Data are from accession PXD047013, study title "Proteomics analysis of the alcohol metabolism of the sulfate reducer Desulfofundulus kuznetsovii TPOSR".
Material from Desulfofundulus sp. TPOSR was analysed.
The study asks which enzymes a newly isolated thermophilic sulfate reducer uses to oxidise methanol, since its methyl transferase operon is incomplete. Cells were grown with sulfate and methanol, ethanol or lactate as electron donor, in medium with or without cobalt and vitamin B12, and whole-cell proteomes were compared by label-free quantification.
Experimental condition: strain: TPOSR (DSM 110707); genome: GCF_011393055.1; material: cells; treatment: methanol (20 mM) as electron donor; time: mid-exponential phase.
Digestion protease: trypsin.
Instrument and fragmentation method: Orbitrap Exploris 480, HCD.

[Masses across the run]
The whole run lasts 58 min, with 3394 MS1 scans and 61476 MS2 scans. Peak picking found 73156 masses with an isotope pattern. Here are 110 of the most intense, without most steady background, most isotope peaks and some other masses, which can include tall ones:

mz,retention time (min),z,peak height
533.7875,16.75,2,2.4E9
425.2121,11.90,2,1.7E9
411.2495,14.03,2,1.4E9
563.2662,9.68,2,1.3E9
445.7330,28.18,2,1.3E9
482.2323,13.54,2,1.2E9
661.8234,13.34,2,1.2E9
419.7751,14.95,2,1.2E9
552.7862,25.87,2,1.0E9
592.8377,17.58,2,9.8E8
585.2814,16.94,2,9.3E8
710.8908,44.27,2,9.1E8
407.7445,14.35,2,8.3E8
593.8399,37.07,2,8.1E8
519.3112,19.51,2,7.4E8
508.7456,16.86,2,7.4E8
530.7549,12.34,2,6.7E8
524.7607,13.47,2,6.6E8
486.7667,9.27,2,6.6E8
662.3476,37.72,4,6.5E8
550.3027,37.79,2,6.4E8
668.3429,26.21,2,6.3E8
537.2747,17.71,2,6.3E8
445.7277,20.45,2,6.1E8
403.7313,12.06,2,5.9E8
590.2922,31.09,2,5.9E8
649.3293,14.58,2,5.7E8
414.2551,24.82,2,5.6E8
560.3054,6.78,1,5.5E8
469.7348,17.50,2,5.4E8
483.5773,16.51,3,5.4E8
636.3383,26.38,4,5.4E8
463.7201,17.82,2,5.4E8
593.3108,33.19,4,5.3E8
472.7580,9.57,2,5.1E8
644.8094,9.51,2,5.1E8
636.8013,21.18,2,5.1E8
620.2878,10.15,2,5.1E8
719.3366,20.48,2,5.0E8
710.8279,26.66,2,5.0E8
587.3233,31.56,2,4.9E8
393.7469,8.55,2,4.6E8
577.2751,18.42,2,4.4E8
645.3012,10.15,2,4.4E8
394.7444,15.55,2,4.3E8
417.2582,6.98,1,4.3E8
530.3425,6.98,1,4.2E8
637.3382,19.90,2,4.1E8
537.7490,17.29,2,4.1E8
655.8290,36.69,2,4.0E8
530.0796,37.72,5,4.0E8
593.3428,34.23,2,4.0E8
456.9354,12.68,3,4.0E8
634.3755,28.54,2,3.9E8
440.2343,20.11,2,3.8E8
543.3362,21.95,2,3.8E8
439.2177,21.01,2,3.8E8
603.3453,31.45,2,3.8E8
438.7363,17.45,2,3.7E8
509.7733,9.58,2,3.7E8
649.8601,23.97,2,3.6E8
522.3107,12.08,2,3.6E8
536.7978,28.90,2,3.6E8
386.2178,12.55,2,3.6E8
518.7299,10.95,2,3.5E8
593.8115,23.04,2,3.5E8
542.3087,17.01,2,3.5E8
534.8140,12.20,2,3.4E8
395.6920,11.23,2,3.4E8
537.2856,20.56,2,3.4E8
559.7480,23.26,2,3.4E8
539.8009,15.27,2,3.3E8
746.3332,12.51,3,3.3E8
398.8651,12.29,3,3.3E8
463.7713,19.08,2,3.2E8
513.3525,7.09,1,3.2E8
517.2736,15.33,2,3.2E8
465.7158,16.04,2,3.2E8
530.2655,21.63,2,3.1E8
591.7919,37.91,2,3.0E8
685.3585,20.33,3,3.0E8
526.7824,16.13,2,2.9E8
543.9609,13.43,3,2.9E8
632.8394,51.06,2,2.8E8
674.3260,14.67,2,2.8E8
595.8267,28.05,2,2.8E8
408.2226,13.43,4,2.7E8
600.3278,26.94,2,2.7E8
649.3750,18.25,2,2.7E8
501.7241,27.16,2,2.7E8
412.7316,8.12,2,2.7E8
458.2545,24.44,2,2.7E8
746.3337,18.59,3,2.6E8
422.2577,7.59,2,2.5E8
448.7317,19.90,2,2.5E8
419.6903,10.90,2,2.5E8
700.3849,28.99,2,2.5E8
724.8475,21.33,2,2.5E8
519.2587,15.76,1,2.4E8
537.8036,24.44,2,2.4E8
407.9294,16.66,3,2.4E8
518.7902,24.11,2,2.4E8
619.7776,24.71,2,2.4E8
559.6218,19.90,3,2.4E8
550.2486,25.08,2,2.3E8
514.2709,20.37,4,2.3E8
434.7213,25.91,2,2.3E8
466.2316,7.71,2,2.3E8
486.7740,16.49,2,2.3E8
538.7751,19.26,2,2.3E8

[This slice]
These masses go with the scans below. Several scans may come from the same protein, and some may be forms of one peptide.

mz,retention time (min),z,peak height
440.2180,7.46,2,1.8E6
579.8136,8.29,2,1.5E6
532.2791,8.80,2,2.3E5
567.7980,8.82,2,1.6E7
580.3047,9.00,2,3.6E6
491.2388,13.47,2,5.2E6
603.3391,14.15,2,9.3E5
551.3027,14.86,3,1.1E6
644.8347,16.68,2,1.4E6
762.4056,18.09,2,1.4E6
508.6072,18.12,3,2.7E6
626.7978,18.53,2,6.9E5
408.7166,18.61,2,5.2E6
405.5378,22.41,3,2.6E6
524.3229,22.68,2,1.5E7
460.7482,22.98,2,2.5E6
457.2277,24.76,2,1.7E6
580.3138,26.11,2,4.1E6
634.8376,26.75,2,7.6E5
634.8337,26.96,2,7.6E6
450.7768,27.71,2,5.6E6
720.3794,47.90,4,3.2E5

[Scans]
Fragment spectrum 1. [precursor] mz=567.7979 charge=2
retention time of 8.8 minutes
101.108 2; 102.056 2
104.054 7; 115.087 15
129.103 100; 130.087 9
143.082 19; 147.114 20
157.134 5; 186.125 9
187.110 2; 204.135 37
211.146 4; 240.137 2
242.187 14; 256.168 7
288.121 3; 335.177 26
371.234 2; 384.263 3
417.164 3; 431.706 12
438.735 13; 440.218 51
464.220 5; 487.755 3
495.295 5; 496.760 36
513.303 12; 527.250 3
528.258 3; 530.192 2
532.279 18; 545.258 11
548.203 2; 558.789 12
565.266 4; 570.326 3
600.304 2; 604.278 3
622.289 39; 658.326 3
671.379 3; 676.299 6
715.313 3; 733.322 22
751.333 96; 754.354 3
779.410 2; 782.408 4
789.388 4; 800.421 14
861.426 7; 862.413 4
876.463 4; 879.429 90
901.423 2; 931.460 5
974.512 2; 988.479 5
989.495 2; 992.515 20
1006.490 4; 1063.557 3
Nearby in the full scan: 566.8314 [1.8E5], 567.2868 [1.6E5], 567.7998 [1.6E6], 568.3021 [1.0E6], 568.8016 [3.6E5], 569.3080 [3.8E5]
Top candidate: AAIKEGTEMGK
Match confidence: 0.99
Other possibilities: none in contention
Source protein: Adenylate kinase (adk, A0A1M6DJV5, Desulfofundulus thermosubterraneus)
Marked peaks: 147.114 = y1; 204.135 = y2; 335.177 = y3; 464.220 = y4; 565.266 = y5; 622.289 = y6; 751.333 = y7; 879.429 = y8; 440.218 = y8++; 992.515 = y9; 496.760 = y9++; 1063.557 = y10; 532.279 = y10++; 143.082 = b2; 256.168 = b3; 384.263 = b4; 513.303 = b5; 570.326 = b6; 671.379 = b7; 800.421 = b8; 931.460 = b9; 988.479 = b10; 129.103 = y1-H2O; 130.087 = y1-NH3; 186.125 = y2-H2O; 187.110 = y2-NH3; 604.278 = y6-H2O; 733.322 = y7-H2O; 861.426 = y8-H2O; 431.706 = y8-NH3++; 974.512 = y9-H2O; 487.755 = y9-H2O++; 495.295 = b5-H2O; 782.408 = b8-H2O; 115.087 = a2; 558.789 = precursor-H2O++; 242.187 = IK internal; 288.121 = EGT internal; 417.164 = EGTE internal; 101.108 = immonium K; 102.056 = immonium E; 104.054 = immonium M

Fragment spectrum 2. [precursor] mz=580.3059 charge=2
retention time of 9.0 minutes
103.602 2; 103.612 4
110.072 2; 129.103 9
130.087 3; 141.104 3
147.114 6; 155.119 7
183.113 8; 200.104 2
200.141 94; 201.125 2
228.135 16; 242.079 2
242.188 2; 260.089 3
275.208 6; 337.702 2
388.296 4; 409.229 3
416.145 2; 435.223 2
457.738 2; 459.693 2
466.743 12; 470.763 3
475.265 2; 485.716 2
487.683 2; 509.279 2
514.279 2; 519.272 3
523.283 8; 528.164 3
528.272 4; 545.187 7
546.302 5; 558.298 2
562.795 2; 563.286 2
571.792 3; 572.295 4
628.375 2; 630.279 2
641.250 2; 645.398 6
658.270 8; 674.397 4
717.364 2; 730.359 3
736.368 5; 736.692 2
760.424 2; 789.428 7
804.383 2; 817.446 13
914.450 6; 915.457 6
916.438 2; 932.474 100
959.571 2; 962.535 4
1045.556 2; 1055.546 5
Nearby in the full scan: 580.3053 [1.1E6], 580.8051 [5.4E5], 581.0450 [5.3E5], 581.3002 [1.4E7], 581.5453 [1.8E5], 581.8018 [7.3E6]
Top candidate: NIN(+0.98)GDQEIKK
Match confidence: 0.99
Other possibilities: none in contention
Source protein: Adenylate kinase (adk, A0A1M6DJV5, Desulfofundulus thermosubterraneus)
Marked peaks: 147.114 = y1; 275.208 = y2; 388.296 = y3; 645.398 = y5; 760.424 = y6; 817.446 = y7; 409.229 = y7++; 932.474 = y8; 466.743 = y8++; 1045.556 = y9; 523.283 = y9++; 228.135 = b2; 129.103 = y1-H2O; 130.087 = y1-NH3; 628.375 = y5-NH3; 457.738 = y8-H2O++; 514.279 = y9-H2O++; 200.141 = a2; 571.792 = precursor-NH3++; 242.188 = IK internal; 416.145 = N(+0.98)GDQ internal; 572.295 = precursor-NH3++ M+1

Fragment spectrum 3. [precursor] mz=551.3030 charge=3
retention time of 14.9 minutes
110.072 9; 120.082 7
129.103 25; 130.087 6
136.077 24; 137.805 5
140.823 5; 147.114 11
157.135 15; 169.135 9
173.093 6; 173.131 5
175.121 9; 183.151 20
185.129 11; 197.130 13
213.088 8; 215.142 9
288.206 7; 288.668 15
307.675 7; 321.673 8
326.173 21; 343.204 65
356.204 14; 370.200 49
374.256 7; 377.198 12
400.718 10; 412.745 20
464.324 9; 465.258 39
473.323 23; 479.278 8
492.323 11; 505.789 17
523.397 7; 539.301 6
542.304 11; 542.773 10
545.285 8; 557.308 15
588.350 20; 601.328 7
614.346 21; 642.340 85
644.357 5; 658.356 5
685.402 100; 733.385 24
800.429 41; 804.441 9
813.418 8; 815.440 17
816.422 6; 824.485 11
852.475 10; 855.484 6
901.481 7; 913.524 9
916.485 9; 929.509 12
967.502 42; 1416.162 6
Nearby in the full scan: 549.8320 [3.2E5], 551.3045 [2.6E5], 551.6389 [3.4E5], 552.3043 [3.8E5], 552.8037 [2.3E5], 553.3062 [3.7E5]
Top candidate: YGRPPAPIDPDVARK
Match confidence: 0.99
Other possibilities: none in contention
Source protein: Oxaloacetate decarboxylase, alpha subunit (SAMN02745219_01775, A0A1M6GL86, Desulfofundulus thermosubterraneus)
Marked peaks: 147.114 = y1; 374.256 = y3; 473.323 = y4; 588.350 = y5; 685.402 = y6; 343.204 = y6++; 800.429 = y7; 400.718 = y7++; 913.524 = y8; 505.789 = y9++; 377.198 = b3; 642.340 = b6; 321.673 = b6++; 370.200 = b7++; 852.475 = b8; 967.502 = b9; 129.103 = y1-H2O; 130.087 = y1-NH3; 614.346 = a6; 824.485 = a8; 213.088 = DP internal; 326.173 = PID internal; 539.301 = PDVAR internal; 136.077 = immonium Y

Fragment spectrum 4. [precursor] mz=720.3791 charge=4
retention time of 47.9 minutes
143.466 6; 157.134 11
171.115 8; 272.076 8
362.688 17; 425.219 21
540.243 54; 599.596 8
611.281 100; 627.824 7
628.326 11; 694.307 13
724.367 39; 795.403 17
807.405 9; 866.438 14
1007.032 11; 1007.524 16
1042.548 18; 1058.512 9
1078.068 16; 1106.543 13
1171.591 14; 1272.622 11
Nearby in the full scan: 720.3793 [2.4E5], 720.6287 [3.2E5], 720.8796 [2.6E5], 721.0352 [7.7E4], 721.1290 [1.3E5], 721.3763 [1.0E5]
Top candidate: IGIETEGKDDITLAKEVAEAALADYSR
Match confidence: 0.90
Other possibilities: none in contention
Source protein: Carbon monoxide dehydrogenase (SAMN02745219_00985, A0A1M6DNM0, Desulfofundulus thermosubterraneus)
Marked peaks: 425.219 = y3; 540.243 = y4; 611.281 = y5; 724.367 = y6; 362.688 = y6++; 795.403 = y7; 866.438 = y8; 171.115 = b2; 1058.512 = b10; 1171.591 = b11; 1272.622 = b12; 1007.032 = b19++; 1042.548 = b20++; 1078.068 = b21++; 627.824 = b12-H2O++

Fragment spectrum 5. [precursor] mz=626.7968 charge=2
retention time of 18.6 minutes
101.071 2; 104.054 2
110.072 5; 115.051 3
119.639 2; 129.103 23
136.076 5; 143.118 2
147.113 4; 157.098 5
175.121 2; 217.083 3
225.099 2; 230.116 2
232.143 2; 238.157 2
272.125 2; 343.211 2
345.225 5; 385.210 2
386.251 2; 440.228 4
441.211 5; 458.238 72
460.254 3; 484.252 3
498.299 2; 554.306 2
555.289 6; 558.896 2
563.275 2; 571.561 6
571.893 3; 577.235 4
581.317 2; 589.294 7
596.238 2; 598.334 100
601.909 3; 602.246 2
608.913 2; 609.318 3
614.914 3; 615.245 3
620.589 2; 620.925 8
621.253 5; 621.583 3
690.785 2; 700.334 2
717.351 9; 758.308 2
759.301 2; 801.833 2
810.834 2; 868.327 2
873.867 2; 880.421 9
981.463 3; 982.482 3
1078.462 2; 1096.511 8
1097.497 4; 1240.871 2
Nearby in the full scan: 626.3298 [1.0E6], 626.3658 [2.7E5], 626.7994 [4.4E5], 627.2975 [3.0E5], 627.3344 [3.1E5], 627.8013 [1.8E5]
Top candidate: GVDTYQEDLGR
Match confidence: 0.99
Other possibilities: none in contention
Source protein: Phosphoribosylformylglycinamidine cyclo-ligase (purM, A0A1M6IVA6, Desulfofundulus thermosubterraneus)
Marked peaks: 175.121 = y1; 232.143 = y2; 345.225 = y3; 460.254 = y4; 589.294 = y5; 717.351 = y6; 880.421 = y7; 981.463 = y8; 1096.511 = y9; 157.098 = b2; 272.125 = b3; 1078.462 = b10; 700.334 = y6-NH3; 129.103 = a2; 101.071 = immonium Q; 136.076 = immonium Y

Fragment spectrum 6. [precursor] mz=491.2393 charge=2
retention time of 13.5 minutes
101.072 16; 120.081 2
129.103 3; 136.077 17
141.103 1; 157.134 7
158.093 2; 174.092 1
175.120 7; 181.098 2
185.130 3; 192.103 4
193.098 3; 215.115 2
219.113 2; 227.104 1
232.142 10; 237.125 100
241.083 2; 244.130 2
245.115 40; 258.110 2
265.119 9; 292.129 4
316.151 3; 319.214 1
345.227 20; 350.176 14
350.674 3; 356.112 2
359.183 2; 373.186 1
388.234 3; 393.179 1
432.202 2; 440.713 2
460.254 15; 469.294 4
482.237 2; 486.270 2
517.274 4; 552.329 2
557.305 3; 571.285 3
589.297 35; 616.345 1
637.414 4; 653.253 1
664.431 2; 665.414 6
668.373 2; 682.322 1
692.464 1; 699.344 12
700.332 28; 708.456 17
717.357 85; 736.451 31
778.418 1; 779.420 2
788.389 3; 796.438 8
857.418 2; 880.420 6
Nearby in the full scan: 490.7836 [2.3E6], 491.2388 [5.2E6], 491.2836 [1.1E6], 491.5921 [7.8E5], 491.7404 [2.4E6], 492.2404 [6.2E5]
Compared with scan 5, the neutral mass is about 271.11 Da lighter. The peaks in common include scan 5's y1, y2, y3, y4, y5, y6 and y7.
Top candidate: TYQEDLGR
Match confidence: 0.99
Other possibilities: none in contention
Source protein: Phosphoribosylformylglycinamidine cyclo-ligase (purM, A0A1M6IVA6, Desulfofundulus thermosubterraneus)
Marked peaks: 175.120 = y1; 232.142 = y2; 345.227 = y3; 460.254 = y4; 589.297 = y5; 717.357 = y6; 359.183 = y6++; 880.420 = y7; 440.713 = y7++; 265.119 = b2; 393.179 = b3; 158.093 = y1-NH3; 215.115 = y2-NH3; 571.285 = y5-H2O; 699.344 = y6-H2O; 700.332 = y6-NH3; 350.176 = y6-H2O++; 432.202 = y7-NH3++; 237.125 = a2; 482.237 = precursor-H2O++; 258.110 = QE internal; 292.129 = YQ internal; 101.072 = immonium Q; 136.077 = immonium Y

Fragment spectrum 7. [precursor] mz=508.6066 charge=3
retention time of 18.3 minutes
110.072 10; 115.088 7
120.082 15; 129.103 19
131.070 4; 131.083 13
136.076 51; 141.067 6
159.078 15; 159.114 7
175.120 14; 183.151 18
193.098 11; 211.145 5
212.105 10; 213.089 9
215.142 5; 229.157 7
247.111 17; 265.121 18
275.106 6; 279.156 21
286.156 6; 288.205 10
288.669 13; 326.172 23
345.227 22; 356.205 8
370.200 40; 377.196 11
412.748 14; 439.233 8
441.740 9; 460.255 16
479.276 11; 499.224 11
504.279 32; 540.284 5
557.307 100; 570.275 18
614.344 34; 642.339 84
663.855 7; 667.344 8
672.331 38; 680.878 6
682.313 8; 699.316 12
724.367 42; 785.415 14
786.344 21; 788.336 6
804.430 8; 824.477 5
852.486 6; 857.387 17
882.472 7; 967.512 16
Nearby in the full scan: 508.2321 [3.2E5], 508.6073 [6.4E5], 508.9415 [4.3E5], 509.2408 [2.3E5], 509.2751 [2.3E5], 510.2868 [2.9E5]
Compared with scan 3, this peptide measures about 128.09 Da lighter. Shared peaks include scan 3's b3, b6, b7++, b8 and b9. Moved by the same mass, divided by the ion's charge: that scan's y4 to 345.227 (y3 here), y5 to 460.255 (y4 here), y6 to 557.307 (y5 here), y6++ to 279.156 (y5++ here), y7 to 672.331 (y6 here).
Top candidate: YGRPPAPIDPDVAR
Match confidence: 0.99
Other possibilities: none in contention
Source protein: Oxaloacetate decarboxylase, alpha subunit (SAMN02745219_01775, A0A1M6GL86, Desulfofundulus thermosubterraneus)
Marked peaks: 175.120 = y1; 345.227 = y3; 460.255 = y4; 557.307 = y5; 279.156 = y5++; 672.331 = y6; 785.415 = y7; 882.472 = y8; 441.740 = y8++; 680.878 = y13++; 377.196 = b3; 286.156 = b5++; 642.339 = b6; 370.200 = b7++; 852.486 = b8; 967.512 = b9; 540.284 = y5-NH3; 193.098 = a2; 614.344 = a6; 183.151 = PI-CO internal; 211.145 = PI internal; 213.089 = DP internal; 326.172 = PID internal; 136.076 = immonium Y

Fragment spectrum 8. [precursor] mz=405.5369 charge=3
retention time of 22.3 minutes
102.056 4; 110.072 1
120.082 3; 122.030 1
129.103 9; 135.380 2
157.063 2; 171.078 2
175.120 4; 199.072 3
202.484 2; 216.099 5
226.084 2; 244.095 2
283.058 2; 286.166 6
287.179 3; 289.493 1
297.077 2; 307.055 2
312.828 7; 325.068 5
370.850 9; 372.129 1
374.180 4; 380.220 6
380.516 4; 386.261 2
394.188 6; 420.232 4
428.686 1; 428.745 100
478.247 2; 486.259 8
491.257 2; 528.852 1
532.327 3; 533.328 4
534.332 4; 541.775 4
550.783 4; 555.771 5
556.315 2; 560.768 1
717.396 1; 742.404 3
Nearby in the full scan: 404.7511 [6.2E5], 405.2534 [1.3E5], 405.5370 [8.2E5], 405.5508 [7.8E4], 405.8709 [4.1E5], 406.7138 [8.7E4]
Top candidate: NEDPWERLR
Match confidence: 0.99
Other possibilities: none in contention
Source protein: Oxaloacetate decarboxylase, alpha subunit (SAMN02745219_01775, A0A1M6GL86, Desulfofundulus thermosubterraneus)
Marked peaks: 175.120 = y1; 287.179 = y4++; 380.220 = y5++; 428.745 = y6++; 286.166 = y6+++; 486.259 = y7++; 550.783 = y8++; 244.095 = b2; 742.404 = y5-NH3; 420.232 = y6-NH3++; 541.775 = y8-H2O++; 226.084 = b2-H2O; 216.099 = a2; 102.056 = immonium E

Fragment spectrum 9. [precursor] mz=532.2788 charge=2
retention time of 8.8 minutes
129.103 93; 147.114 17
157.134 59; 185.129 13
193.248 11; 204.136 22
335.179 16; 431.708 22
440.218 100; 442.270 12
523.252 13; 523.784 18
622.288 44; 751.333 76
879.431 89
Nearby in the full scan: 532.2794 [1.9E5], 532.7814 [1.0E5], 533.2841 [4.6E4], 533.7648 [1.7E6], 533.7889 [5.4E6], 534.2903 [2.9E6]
Against scan 1, this peptide measures about 71.04 Da lighter. The two peak together, so the shorter may have broken off the longer in the ion source. The peaks in common include scan 1's y1, y2, y3, y6, y7, y8 and y8++. Shifted by that mass: that scan's b3 to 185.129 (b2 here), b5 to 442.270 (b4 here).
Top candidate: AIKEGTEMGK
Match confidence: 0.99
Other possibilities: none in contention
Source protein: Adenylate kinase (adk, A0A1M6DJV5, Desulfofundulus thermosubterraneus)
Marked peaks: 147.114 = y1; 204.136 = y2; 335.179 = y3; 622.288 = y6; 751.333 = y7; 879.431 = y8; 440.218 = y8++; 185.129 = b2; 442.270 = b4; 129.103 = y1-H2O; 431.708 = y8-NH3++; 157.134 = a2

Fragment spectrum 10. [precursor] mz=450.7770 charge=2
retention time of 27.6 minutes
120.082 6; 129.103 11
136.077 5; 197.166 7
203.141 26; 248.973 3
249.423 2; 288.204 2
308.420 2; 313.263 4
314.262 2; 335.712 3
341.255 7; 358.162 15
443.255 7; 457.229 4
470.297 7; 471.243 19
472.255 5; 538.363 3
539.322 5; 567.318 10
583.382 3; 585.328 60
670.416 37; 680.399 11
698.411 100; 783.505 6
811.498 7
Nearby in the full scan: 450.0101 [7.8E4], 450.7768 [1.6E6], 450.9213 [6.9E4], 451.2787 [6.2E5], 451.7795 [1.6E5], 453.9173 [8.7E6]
Top candidate: KVLEDILA
Match confidence: 0.99
Other possibilities: none in contention
Source protein: Adenylate kinase (adk, A0A1M6DJV5, Desulfofundulus thermosubterraneus)
Marked peaks: 203.141 = y2; 341.255 = b3; 470.297 = b4; 585.328 = b5; 698.411 = b6; 811.498 = b7; 567.318 = b5-H2O; 680.399 = b6-H2O; 313.263 = a3; 670.416 = a6; 783.505 = a7; 358.162 = LED internal; 457.229 = VLED internal

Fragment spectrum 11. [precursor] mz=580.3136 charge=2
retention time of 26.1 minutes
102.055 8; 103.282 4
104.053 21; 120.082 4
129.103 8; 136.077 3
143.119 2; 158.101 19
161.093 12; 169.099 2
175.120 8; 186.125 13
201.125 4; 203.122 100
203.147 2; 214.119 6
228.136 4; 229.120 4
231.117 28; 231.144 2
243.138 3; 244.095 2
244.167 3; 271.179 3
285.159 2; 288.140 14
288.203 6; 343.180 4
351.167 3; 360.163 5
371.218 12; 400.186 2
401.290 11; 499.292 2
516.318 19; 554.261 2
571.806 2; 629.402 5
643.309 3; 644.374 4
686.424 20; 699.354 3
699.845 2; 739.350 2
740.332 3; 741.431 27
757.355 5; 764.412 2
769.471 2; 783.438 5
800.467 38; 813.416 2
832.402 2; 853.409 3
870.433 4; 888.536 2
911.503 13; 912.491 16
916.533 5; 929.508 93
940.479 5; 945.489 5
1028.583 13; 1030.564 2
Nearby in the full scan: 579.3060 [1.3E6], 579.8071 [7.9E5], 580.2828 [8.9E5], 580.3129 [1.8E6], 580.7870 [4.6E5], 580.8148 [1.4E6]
Top candidate: MVENGIDIIR
Match confidence: 0.99
Other possibilities: none in contention
Source protein: a variant or close relative of Oxaloacetate decarboxylase, alpha subunit (SAMN02745219_01775, A0A1M6GL86, Desulfofundulus thermosubterraneus)
Marked peaks: 175.120 = y1; 288.203 = y2; 401.290 = y3; 516.318 = y4; 629.402 = y5; 686.424 = y6; 800.467 = y7; 929.508 = y8; 1028.583 = y9; 231.117 = b2; 360.163 = b3; 271.179 = y2-NH3; 499.292 = y4-NH3; 783.438 = y7-NH3; 911.503 = y8-H2O; 912.491 = y8-NH3; 203.122 = a2; 571.806 = precursor-NH3++; 201.125 = VE-CO internal; 229.120 = VE internal; 244.095 = EN internal; 285.159 = NGI internal; 400.186 = VENG internal; 102.055 = immonium E; 104.053 = immonium M

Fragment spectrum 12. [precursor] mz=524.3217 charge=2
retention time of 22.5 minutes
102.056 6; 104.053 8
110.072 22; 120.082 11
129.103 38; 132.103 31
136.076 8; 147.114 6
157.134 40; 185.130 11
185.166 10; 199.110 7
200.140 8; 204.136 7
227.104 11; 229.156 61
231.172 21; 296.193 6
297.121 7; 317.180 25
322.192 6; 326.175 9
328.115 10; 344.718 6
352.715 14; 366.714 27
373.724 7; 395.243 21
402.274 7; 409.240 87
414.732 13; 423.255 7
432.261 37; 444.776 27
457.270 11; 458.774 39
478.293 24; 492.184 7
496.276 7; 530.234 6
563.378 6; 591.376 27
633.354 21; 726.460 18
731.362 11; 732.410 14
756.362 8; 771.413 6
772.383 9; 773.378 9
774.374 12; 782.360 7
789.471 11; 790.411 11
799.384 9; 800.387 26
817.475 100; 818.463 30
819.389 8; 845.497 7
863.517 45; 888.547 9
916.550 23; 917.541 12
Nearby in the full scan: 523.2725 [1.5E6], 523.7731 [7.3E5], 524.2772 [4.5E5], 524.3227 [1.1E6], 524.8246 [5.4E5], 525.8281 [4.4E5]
Top candidate: ALHRLPEVL
Match confidence: 0.99
Other possibilities: none in contention
Source protein: Oxaloacetate decarboxylase, alpha subunit (SAMN02745219_01775, A0A1M6GL86, Desulfofundulus thermosubterraneus)
Marked peaks: 132.103 = y1; 231.172 = y2; 457.270 = y4; 726.460 = y6; 863.517 = y7; 432.261 = y7++; 185.130 = b2; 322.192 = b3; 478.293 = b4; 591.376 = b5; 296.193 = b5++; 344.718 = b6++; 817.475 = b7; 409.240 = b7++; 916.550 = b8; 458.774 = b8++; 845.497 = y7-H2O; 423.255 = y7-H2O++; 157.134 = a2; 563.378 = a5; 888.547 = a8; 199.110 = PE-CO internal; 227.104 = PE internal; 326.175 = PEV internal; 102.056 = immonium E; 110.072 = immonium H

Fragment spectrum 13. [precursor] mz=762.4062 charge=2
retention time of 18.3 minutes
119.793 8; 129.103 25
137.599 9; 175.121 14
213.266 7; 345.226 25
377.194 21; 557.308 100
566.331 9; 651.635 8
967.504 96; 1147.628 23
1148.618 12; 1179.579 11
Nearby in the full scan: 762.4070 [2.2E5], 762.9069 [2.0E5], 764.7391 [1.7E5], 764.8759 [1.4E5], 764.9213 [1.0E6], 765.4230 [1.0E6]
The same neutral mass as scan 7, in a different charge state and at about the same time. The peaks in common include that scan's b3, b9, y1, y3 and y5.
Top candidate: YGRPPAPIDPDVAR
Match confidence: 0.90
Other possibilities: none in contention
Source protein: Oxaloacetate decarboxylase, alpha subunit (SAMN02745219_01775, A0A1M6GL86, Desulfofundulus thermosubterraneus)
Marked peaks: 175.121 = y1; 345.226 = y3; 557.308 = y5; 1147.628 = y11; 377.194 = b3; 967.504 = b9; 1179.579 = b11

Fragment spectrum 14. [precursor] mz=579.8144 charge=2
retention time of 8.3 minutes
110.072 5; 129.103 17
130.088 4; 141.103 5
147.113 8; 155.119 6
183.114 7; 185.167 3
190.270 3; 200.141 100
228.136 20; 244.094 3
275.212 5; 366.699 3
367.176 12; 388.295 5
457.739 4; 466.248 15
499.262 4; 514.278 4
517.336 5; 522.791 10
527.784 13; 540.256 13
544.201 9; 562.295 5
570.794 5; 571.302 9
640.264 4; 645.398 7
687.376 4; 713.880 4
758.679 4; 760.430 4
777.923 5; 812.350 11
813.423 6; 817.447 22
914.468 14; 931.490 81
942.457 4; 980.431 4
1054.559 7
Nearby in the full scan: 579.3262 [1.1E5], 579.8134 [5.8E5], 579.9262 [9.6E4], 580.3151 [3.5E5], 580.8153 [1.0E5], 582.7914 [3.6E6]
Relative to scan 2, this peptide measures about 0.98 Da lighter. Recurring here: scan 2's b2, y1, y2, y3, y5, y6 and y7. Moved by the same mass, divided by the ion's charge: scan 2's y8 to 931.490, y8++ to 466.248, y9++ to 522.791.
Top candidate: NINGDQEIKK
Match confidence: 0.99
Other possibilities: none in contention
Source protein: Adenylate kinase (adk, A0A1M6DJV5, Desulfofundulus thermosubterraneus)
Marked peaks: 147.113 = y1; 275.212 = y2; 388.295 = y3; 517.336 = y4; 645.398 = y5; 760.430 = y6; 817.447 = y7; 931.490 = y8; 466.248 = y8++; 522.791 = y9++; 228.136 = b2; 129.103 = y1-H2O; 130.088 = y1-NH3; 914.468 = y8-NH3; 457.739 = y8-NH3++; 514.278 = y9-NH3++; 200.141 = a2; 571.302 = precursor-NH3++; 244.094 = DQ internal

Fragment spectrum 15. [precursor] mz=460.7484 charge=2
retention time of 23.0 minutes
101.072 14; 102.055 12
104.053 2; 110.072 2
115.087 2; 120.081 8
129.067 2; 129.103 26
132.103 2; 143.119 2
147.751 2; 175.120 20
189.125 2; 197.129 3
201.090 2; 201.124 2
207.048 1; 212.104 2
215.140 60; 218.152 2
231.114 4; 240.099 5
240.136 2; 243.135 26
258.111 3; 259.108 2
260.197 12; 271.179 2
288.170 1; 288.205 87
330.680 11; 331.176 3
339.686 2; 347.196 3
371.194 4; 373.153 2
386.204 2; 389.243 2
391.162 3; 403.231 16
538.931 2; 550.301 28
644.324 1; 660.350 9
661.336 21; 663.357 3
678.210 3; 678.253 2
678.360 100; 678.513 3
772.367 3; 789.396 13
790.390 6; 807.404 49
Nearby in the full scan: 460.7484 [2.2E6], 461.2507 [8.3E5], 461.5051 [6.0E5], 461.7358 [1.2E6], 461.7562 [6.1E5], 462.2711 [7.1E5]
Top candidate: LEQFDIR
Match confidence: 0.99
Other possibilities: none in contention
Source protein: Phosphoribosylformylglycinamidine cyclo-ligase (purM, A0A1M6IVA6, Desulfofundulus thermosubterraneus)
Marked peaks: 175.120 = y1; 288.205 = y2; 403.231 = y3; 550.301 = y4; 678.360 = y5; 339.686 = y5++; 807.404 = y6; 243.135 = b2; 371.194 = b3; 271.179 = y2-NH3; 386.204 = y3-NH3; 660.350 = y5-H2O; 661.336 = y5-NH3; 330.680 = y5-H2O++; 789.396 = y6-H2O; 215.140 = a2; 240.099 = EQ-H2O internal; 258.111 = EQ internal; 391.162 = QFD internal; 101.072 = immonium Q; 102.055 = immonium E; 120.081 = immonium F

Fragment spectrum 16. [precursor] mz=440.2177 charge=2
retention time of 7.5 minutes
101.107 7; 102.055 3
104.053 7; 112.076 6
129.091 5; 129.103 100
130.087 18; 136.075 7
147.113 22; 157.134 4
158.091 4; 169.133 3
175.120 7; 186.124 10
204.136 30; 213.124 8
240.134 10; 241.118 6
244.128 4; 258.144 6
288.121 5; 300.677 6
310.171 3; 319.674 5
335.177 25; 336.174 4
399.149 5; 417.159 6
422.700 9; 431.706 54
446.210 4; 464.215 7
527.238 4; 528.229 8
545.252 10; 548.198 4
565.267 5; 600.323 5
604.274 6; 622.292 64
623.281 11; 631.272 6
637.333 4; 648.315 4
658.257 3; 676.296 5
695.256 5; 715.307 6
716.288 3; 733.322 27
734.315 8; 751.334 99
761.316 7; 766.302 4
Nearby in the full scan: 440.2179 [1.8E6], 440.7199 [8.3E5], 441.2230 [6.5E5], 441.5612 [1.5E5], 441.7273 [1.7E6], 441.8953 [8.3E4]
Compared with scan 9, the neutral mass is about 184.12 Da lighter. The peaks in common include scan 9's y1, y2, y3, y6 and y7. Moved by the same mass: that scan's b4 to 258.144 (b2 here).
Top candidate: KEGTEMGK
Match confidence: 0.99
Other possibilities: none in contention
Source protein: Adenylate kinase (adk, A0A1M6DJV5, Desulfofundulus thermosubterraneus)
Marked peaks: 147.113 = y1; 204.136 = y2; 335.177 = y3; 464.215 = y4; 565.267 = y5; 622.292 = y6; 751.334 = y7; 258.144 = b2; 545.252 = b5; 676.296 = b6; 733.322 = b7; 129.103 = y1-H2O; 130.087 = y1-NH3; 186.124 = y2-H2O; 446.210 = y4-H2O; 604.274 = y6-H2O; 734.315 = y7-NH3; 240.134 = b2-H2O; 241.118 = b2-NH3; 527.238 = b5-H2O; 528.229 = b5-NH3; 715.307 = b7-H2O; 716.288 = b7-NH3; 101.107 = a1; 431.706 = precursor-NH3++; 288.121 = EGT internal; 102.055 = immonium E; 104.053 = immonium M

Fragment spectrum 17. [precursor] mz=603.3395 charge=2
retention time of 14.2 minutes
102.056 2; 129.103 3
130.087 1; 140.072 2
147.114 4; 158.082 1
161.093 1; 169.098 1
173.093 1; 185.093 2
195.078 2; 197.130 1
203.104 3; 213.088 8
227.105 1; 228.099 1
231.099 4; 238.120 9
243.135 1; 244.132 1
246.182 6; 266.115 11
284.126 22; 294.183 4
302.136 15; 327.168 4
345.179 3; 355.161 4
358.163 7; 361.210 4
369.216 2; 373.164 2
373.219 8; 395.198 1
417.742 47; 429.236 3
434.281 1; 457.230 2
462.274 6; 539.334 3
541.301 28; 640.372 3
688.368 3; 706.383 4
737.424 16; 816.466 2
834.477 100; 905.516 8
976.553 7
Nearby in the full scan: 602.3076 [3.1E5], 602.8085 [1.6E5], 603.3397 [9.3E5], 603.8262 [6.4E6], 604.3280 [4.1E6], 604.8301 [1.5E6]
Top candidate: EAVAPPVPAPEK selected as M+1
Match confidence: 0.98
Other possibilities: none in contention
Source protein: Oxaloacetate decarboxylase, alpha subunit (SAMN02745219_01775, A0A1M6GL86, Desulfofundulus thermosubterraneus)
Marked peaks: 147.114 = y1; 541.301 = y5; 640.372 = y6; 737.424 = y7; 369.216 = y7++; 834.477 = y8; 417.742 = y8++; 905.516 = y9; 129.103 = y1-H2O; 130.087 = y1-NH3; 816.466 = y8-H2O; 102.056 = a1; 173.093 = a2; 169.098 = AP internal; 197.130 = PV internal; 227.105 = PE internal; 294.183 = PPV internal; 395.198 = PAPE internal; 462.274 = PPVPA internal

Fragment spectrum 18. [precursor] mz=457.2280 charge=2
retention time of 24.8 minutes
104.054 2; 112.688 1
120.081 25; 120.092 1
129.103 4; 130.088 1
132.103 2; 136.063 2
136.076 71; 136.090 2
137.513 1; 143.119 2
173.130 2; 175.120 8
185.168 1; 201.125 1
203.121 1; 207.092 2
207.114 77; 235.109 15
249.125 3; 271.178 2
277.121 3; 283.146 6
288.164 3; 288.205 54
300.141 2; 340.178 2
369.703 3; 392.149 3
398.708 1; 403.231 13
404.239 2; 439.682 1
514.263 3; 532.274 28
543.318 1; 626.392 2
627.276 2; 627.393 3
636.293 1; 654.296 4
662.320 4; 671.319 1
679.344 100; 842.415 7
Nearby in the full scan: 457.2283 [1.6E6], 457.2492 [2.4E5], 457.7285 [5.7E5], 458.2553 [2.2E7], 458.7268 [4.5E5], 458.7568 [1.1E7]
Top candidate: AYFEDLR
Match confidence: 0.99
Other possibilities: none in contention
Source protein: Oxaloacetate decarboxylase, alpha subunit (SAMN02745219_01775, A0A1M6GL86, Desulfofundulus thermosubterraneus)
Marked peaks: 175.120 = y1; 288.205 = y2; 403.231 = y3; 532.274 = y4; 679.344 = y5; 340.178 = y5++; 842.415 = y6; 235.109 = b2; 271.178 = y2-NH3; 514.263 = y4-H2O; 662.320 = y5-NH3; 207.114 = a2; 249.125 = FE-CO internal; 277.121 = FE internal; 392.149 = FED internal; 120.081 = immonium F; 136.076 = immonium Y

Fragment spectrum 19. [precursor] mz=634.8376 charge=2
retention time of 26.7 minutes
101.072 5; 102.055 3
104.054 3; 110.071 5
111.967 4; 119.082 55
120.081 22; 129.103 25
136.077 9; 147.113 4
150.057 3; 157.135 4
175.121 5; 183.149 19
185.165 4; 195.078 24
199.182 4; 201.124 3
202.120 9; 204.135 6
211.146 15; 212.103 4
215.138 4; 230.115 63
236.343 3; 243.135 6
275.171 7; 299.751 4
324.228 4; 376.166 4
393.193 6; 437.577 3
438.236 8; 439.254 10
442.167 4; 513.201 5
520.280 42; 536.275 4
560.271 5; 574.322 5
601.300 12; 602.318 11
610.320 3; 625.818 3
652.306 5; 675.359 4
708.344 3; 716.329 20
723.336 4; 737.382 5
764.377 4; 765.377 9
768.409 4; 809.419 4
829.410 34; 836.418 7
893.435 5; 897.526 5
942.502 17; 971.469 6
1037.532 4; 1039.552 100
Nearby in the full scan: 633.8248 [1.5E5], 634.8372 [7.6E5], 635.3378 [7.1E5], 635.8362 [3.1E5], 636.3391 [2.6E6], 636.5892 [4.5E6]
Top candidate: TQPLIDYYAGK
Match confidence: 0.90
Other possibilities: none in contention
Source protein: Adenylate kinase (adk, A0A1M6DJV5, Desulfofundulus thermosubterraneus)
Marked peaks: 147.113 = y1; 204.135 = y2; 275.171 = y3; 438.236 = y4; 601.300 = y5; 716.329 = y6; 829.410 = y7; 942.502 = y8; 1039.552 = y9; 520.280 = y9++; 230.115 = b2; 129.103 = y1-H2O; 212.103 = b2-H2O; 202.120 = a2; 183.149 = PL-CO internal; 211.146 = PL internal; 324.228 = PLI internal; 439.254 = PLID internal; 513.201 = DYYA internal; 602.318 = PLIDY internal; 101.072 = immonium Q; 136.077 = immonium Y

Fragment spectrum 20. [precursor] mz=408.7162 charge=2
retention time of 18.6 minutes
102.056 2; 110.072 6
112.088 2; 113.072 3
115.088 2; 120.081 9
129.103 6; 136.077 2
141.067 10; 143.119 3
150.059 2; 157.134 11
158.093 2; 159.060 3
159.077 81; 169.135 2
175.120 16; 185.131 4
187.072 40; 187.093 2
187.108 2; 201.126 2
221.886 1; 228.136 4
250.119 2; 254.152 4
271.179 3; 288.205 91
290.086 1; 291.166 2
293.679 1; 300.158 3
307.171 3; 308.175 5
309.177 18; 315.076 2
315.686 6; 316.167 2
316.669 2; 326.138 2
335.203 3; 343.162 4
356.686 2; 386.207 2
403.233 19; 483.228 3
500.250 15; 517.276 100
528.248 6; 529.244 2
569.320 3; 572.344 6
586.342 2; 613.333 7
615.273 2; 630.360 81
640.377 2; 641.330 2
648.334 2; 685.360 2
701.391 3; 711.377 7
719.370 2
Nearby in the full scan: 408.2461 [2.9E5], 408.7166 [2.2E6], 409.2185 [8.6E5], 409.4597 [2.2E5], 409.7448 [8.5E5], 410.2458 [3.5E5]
Top candidate: DALNDLR
Match confidence: 0.99
Other possibilities: none in contention
Source protein: Oxaloacetate decarboxylase, alpha subunit (SAMN02745219_01775, A0A1M6GL86, Desulfofundulus thermosubterraneus)
Marked peaks: 175.120 = y1; 288.205 = y2; 403.233 = y3; 517.276 = y4; 630.360 = y5; 315.686 = y5++; 701.391 = y6; 187.072 = b2; 300.158 = b3; 158.093 = y1-NH3; 271.179 = y2-NH3; 386.207 = y3-NH3; 500.250 = y4-NH3; 613.333 = y5-NH3; 307.171 = y5-NH3++; 159.077 = a2; 157.134 = AL-CO internal; 185.131 = AL internal; 228.136 = LN internal; 343.162 = LND internal; 112.088 = immonium R-NH3

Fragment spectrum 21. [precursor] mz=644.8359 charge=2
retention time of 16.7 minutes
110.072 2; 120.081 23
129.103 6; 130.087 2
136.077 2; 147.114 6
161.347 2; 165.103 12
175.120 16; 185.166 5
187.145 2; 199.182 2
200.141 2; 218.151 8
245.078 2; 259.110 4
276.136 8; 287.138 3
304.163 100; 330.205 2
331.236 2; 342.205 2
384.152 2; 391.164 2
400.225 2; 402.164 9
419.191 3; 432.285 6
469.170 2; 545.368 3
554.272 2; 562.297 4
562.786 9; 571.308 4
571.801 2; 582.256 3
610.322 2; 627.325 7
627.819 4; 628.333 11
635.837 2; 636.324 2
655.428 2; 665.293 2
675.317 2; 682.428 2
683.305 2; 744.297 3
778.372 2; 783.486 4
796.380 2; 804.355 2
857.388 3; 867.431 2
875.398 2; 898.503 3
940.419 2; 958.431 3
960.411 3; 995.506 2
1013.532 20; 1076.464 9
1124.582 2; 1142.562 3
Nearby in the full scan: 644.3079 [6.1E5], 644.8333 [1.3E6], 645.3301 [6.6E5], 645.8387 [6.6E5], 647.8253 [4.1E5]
Top candidate: FQDDTHITIAK
Match confidence: 0.99
Other possibilities: none in contention
Source protein: Carbon monoxide dehydrogenase (SAMN02745219_00985, A0A1M6DNM0, Desulfofundulus thermosubterraneus)
Marked peaks: 147.114 = y1; 218.151 = y2; 331.236 = y3; 432.285 = y4; 545.368 = y5; 682.428 = y6; 898.503 = y8; 1013.532 = y9; 276.136 = b2; 391.164 = b3; 744.297 = b6; 857.388 = b7; 958.431 = b8; 1142.562 = b10; 129.103 = y1-H2O; 130.087 = y1-NH3; 200.141 = y2-H2O; 562.297 = y10-H2O++; 562.786 = y10-NH3++; 259.110 = b2-NH3; 940.419 = b8-H2O; 636.324 = precursor-NH3++; 469.170 = DDTH internal; 110.072 = immonium H; 120.081 = immonium F

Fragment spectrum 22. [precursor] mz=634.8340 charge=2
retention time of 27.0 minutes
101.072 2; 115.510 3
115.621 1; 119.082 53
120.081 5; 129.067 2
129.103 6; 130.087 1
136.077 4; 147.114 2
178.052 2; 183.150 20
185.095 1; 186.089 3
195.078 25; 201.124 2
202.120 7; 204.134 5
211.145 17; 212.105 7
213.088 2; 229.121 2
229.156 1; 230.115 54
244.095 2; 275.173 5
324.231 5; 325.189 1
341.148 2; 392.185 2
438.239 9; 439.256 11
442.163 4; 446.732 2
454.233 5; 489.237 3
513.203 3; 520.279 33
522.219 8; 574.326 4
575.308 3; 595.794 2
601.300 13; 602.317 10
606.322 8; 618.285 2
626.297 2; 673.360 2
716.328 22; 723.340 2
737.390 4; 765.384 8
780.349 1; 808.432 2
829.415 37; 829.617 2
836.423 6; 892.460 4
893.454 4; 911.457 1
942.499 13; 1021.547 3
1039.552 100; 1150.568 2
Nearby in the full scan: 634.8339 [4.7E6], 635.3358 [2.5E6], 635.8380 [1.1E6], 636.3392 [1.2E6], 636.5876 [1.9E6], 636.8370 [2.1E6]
The same precursor as scan 19 and at about the same time. The peaks in common include scan 19's y3, y4, y5, y6, y7, y8, y9 and y9++.
Top candidate: TQPLIDYYAGK
Match confidence: 0.99
Other possibilities: none in contention
Source protein: Adenylate kinase (adk, A0A1M6DJV5, Desulfofundulus thermosubterraneus)
Marked peaks: 147.114 = y1; 204.134 = y2; 275.173 = y3; 438.239 = y4; 601.300 = y5; 716.328 = y6; 829.415 = y7; 942.499 = y8; 1039.552 = y9; 520.279 = y9++; 230.115 = b2; 129.103 = y1-H2O; 130.087 = y1-NH3; 1021.547 = y9-H2O; 575.308 = y10-H2O++; 212.105 = b2-H2O; 213.088 = b2-NH3; 202.120 = a2; 129.067 = AG internal; 183.150 = PL-CO internal; 201.124 = ID-CO internal; 211.145 = PL internal; 229.121 = ID internal; 324.231 = PLI internal; 392.185 = IDY internal; 439.256 = PLID internal; 442.163 = DYY internal; 513.203 = DYYA internal; 602.317 = PLIDY internal; 765.384 = PLIDYY internal; 101.072 = immonium Q; 136.077 = immonium Y

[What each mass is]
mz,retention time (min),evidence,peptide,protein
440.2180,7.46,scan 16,KEGTEMGK,adk
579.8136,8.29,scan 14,NINGDQEIKK,adk
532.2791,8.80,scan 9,AIKEGTEMGK,adk
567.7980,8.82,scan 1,AAIKEGTEMGK,adk
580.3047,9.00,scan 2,NIN(+0.98)GDQEIKK,adk
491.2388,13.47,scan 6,TYQEDLGR,purM
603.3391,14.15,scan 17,EAVAPPVPAPEK selected as M+1,"Oxaloacetate decarboxylase, alpha subunit (A0A1M6GL86)"
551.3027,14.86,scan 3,YGRPPAPIDPDVARK,"Oxaloacetate decarboxylase, alpha subunit (A0A1M6GL86)"
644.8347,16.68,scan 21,FQDDTHITIAK,Carbon monoxide dehydrogenase (A0A1M6DNM0)
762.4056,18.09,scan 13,YGRPPAPIDPDVAR,"Oxaloacetate decarboxylase, alpha subunit (A0A1M6GL86)"
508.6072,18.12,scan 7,YGRPPAPIDPDVAR,"Oxaloacetate decarboxylase, alpha subunit (A0A1M6GL86)"
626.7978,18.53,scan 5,GVDTYQEDLGR,purM
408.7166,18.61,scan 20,DALNDLR,"Oxaloacetate decarboxylase, alpha subunit (A0A1M6GL86)"
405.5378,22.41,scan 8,NEDPWERLR,"Oxaloacetate decarboxylase, alpha subunit (A0A1M6GL86)"
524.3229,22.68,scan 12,ALHRLPEVL,"Oxaloacetate decarboxylase, alpha subunit (A0A1M6GL86)"
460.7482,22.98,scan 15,LEQFDIR,purM
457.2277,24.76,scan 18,AYFEDLR,"Oxaloacetate decarboxylase, alpha subunit (A0A1M6GL86)"
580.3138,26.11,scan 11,MVENGIDIIR,"a variant or close relative of Oxaloacetate decarboxylase, alpha subunit (A0A1M6GL86)"
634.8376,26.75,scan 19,TQPLIDYYAGK,adk
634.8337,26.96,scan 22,TQPLIDYYAGK,adk
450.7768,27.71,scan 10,KVLEDILA,adk
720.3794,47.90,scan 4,IGIETEGKDDITLAKEVAEAALADYSR,Carbon monoxide dehydrogenase (A0A1M6DNM0)

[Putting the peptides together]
- Scans 1, 2, 9, 10, 14, 16, 19 and 22: 6 peptides of Adenylate kinase (adk, A0A1M6DJV5, Desulfofundulus thermosubterraneus). These scans cover residues 37-47, 179-189 and 194-210 of its 213 residues.
- Scans 3, 7, 8, 11, 12, 13, 17, 18 and 20: 8 peptides of Oxaloacetate decarboxylase, alpha subunit (SAMN02745219_01775, A0A1M6GL86, Desulfofundulus thermosubterraneus) or of its close relatives.
- Scans 4 and 21: 2 peptides of Carbon monoxide dehydrogenase (SAMN02745219_00985, A0A1M6DNM0, Desulfofundulus thermosubterraneus). These scans cover residues 150-176 and 474-484 of its 671 residues.
- Scans 5, 6 and 15: 3 peptides of Phosphoribosylformylglycinamidine cyclo-ligase (purM, A0A1M6IVA6, Desulfofundulus thermosubterraneus). These scans cover residues 211-221 and 242-248 of its 348 residues.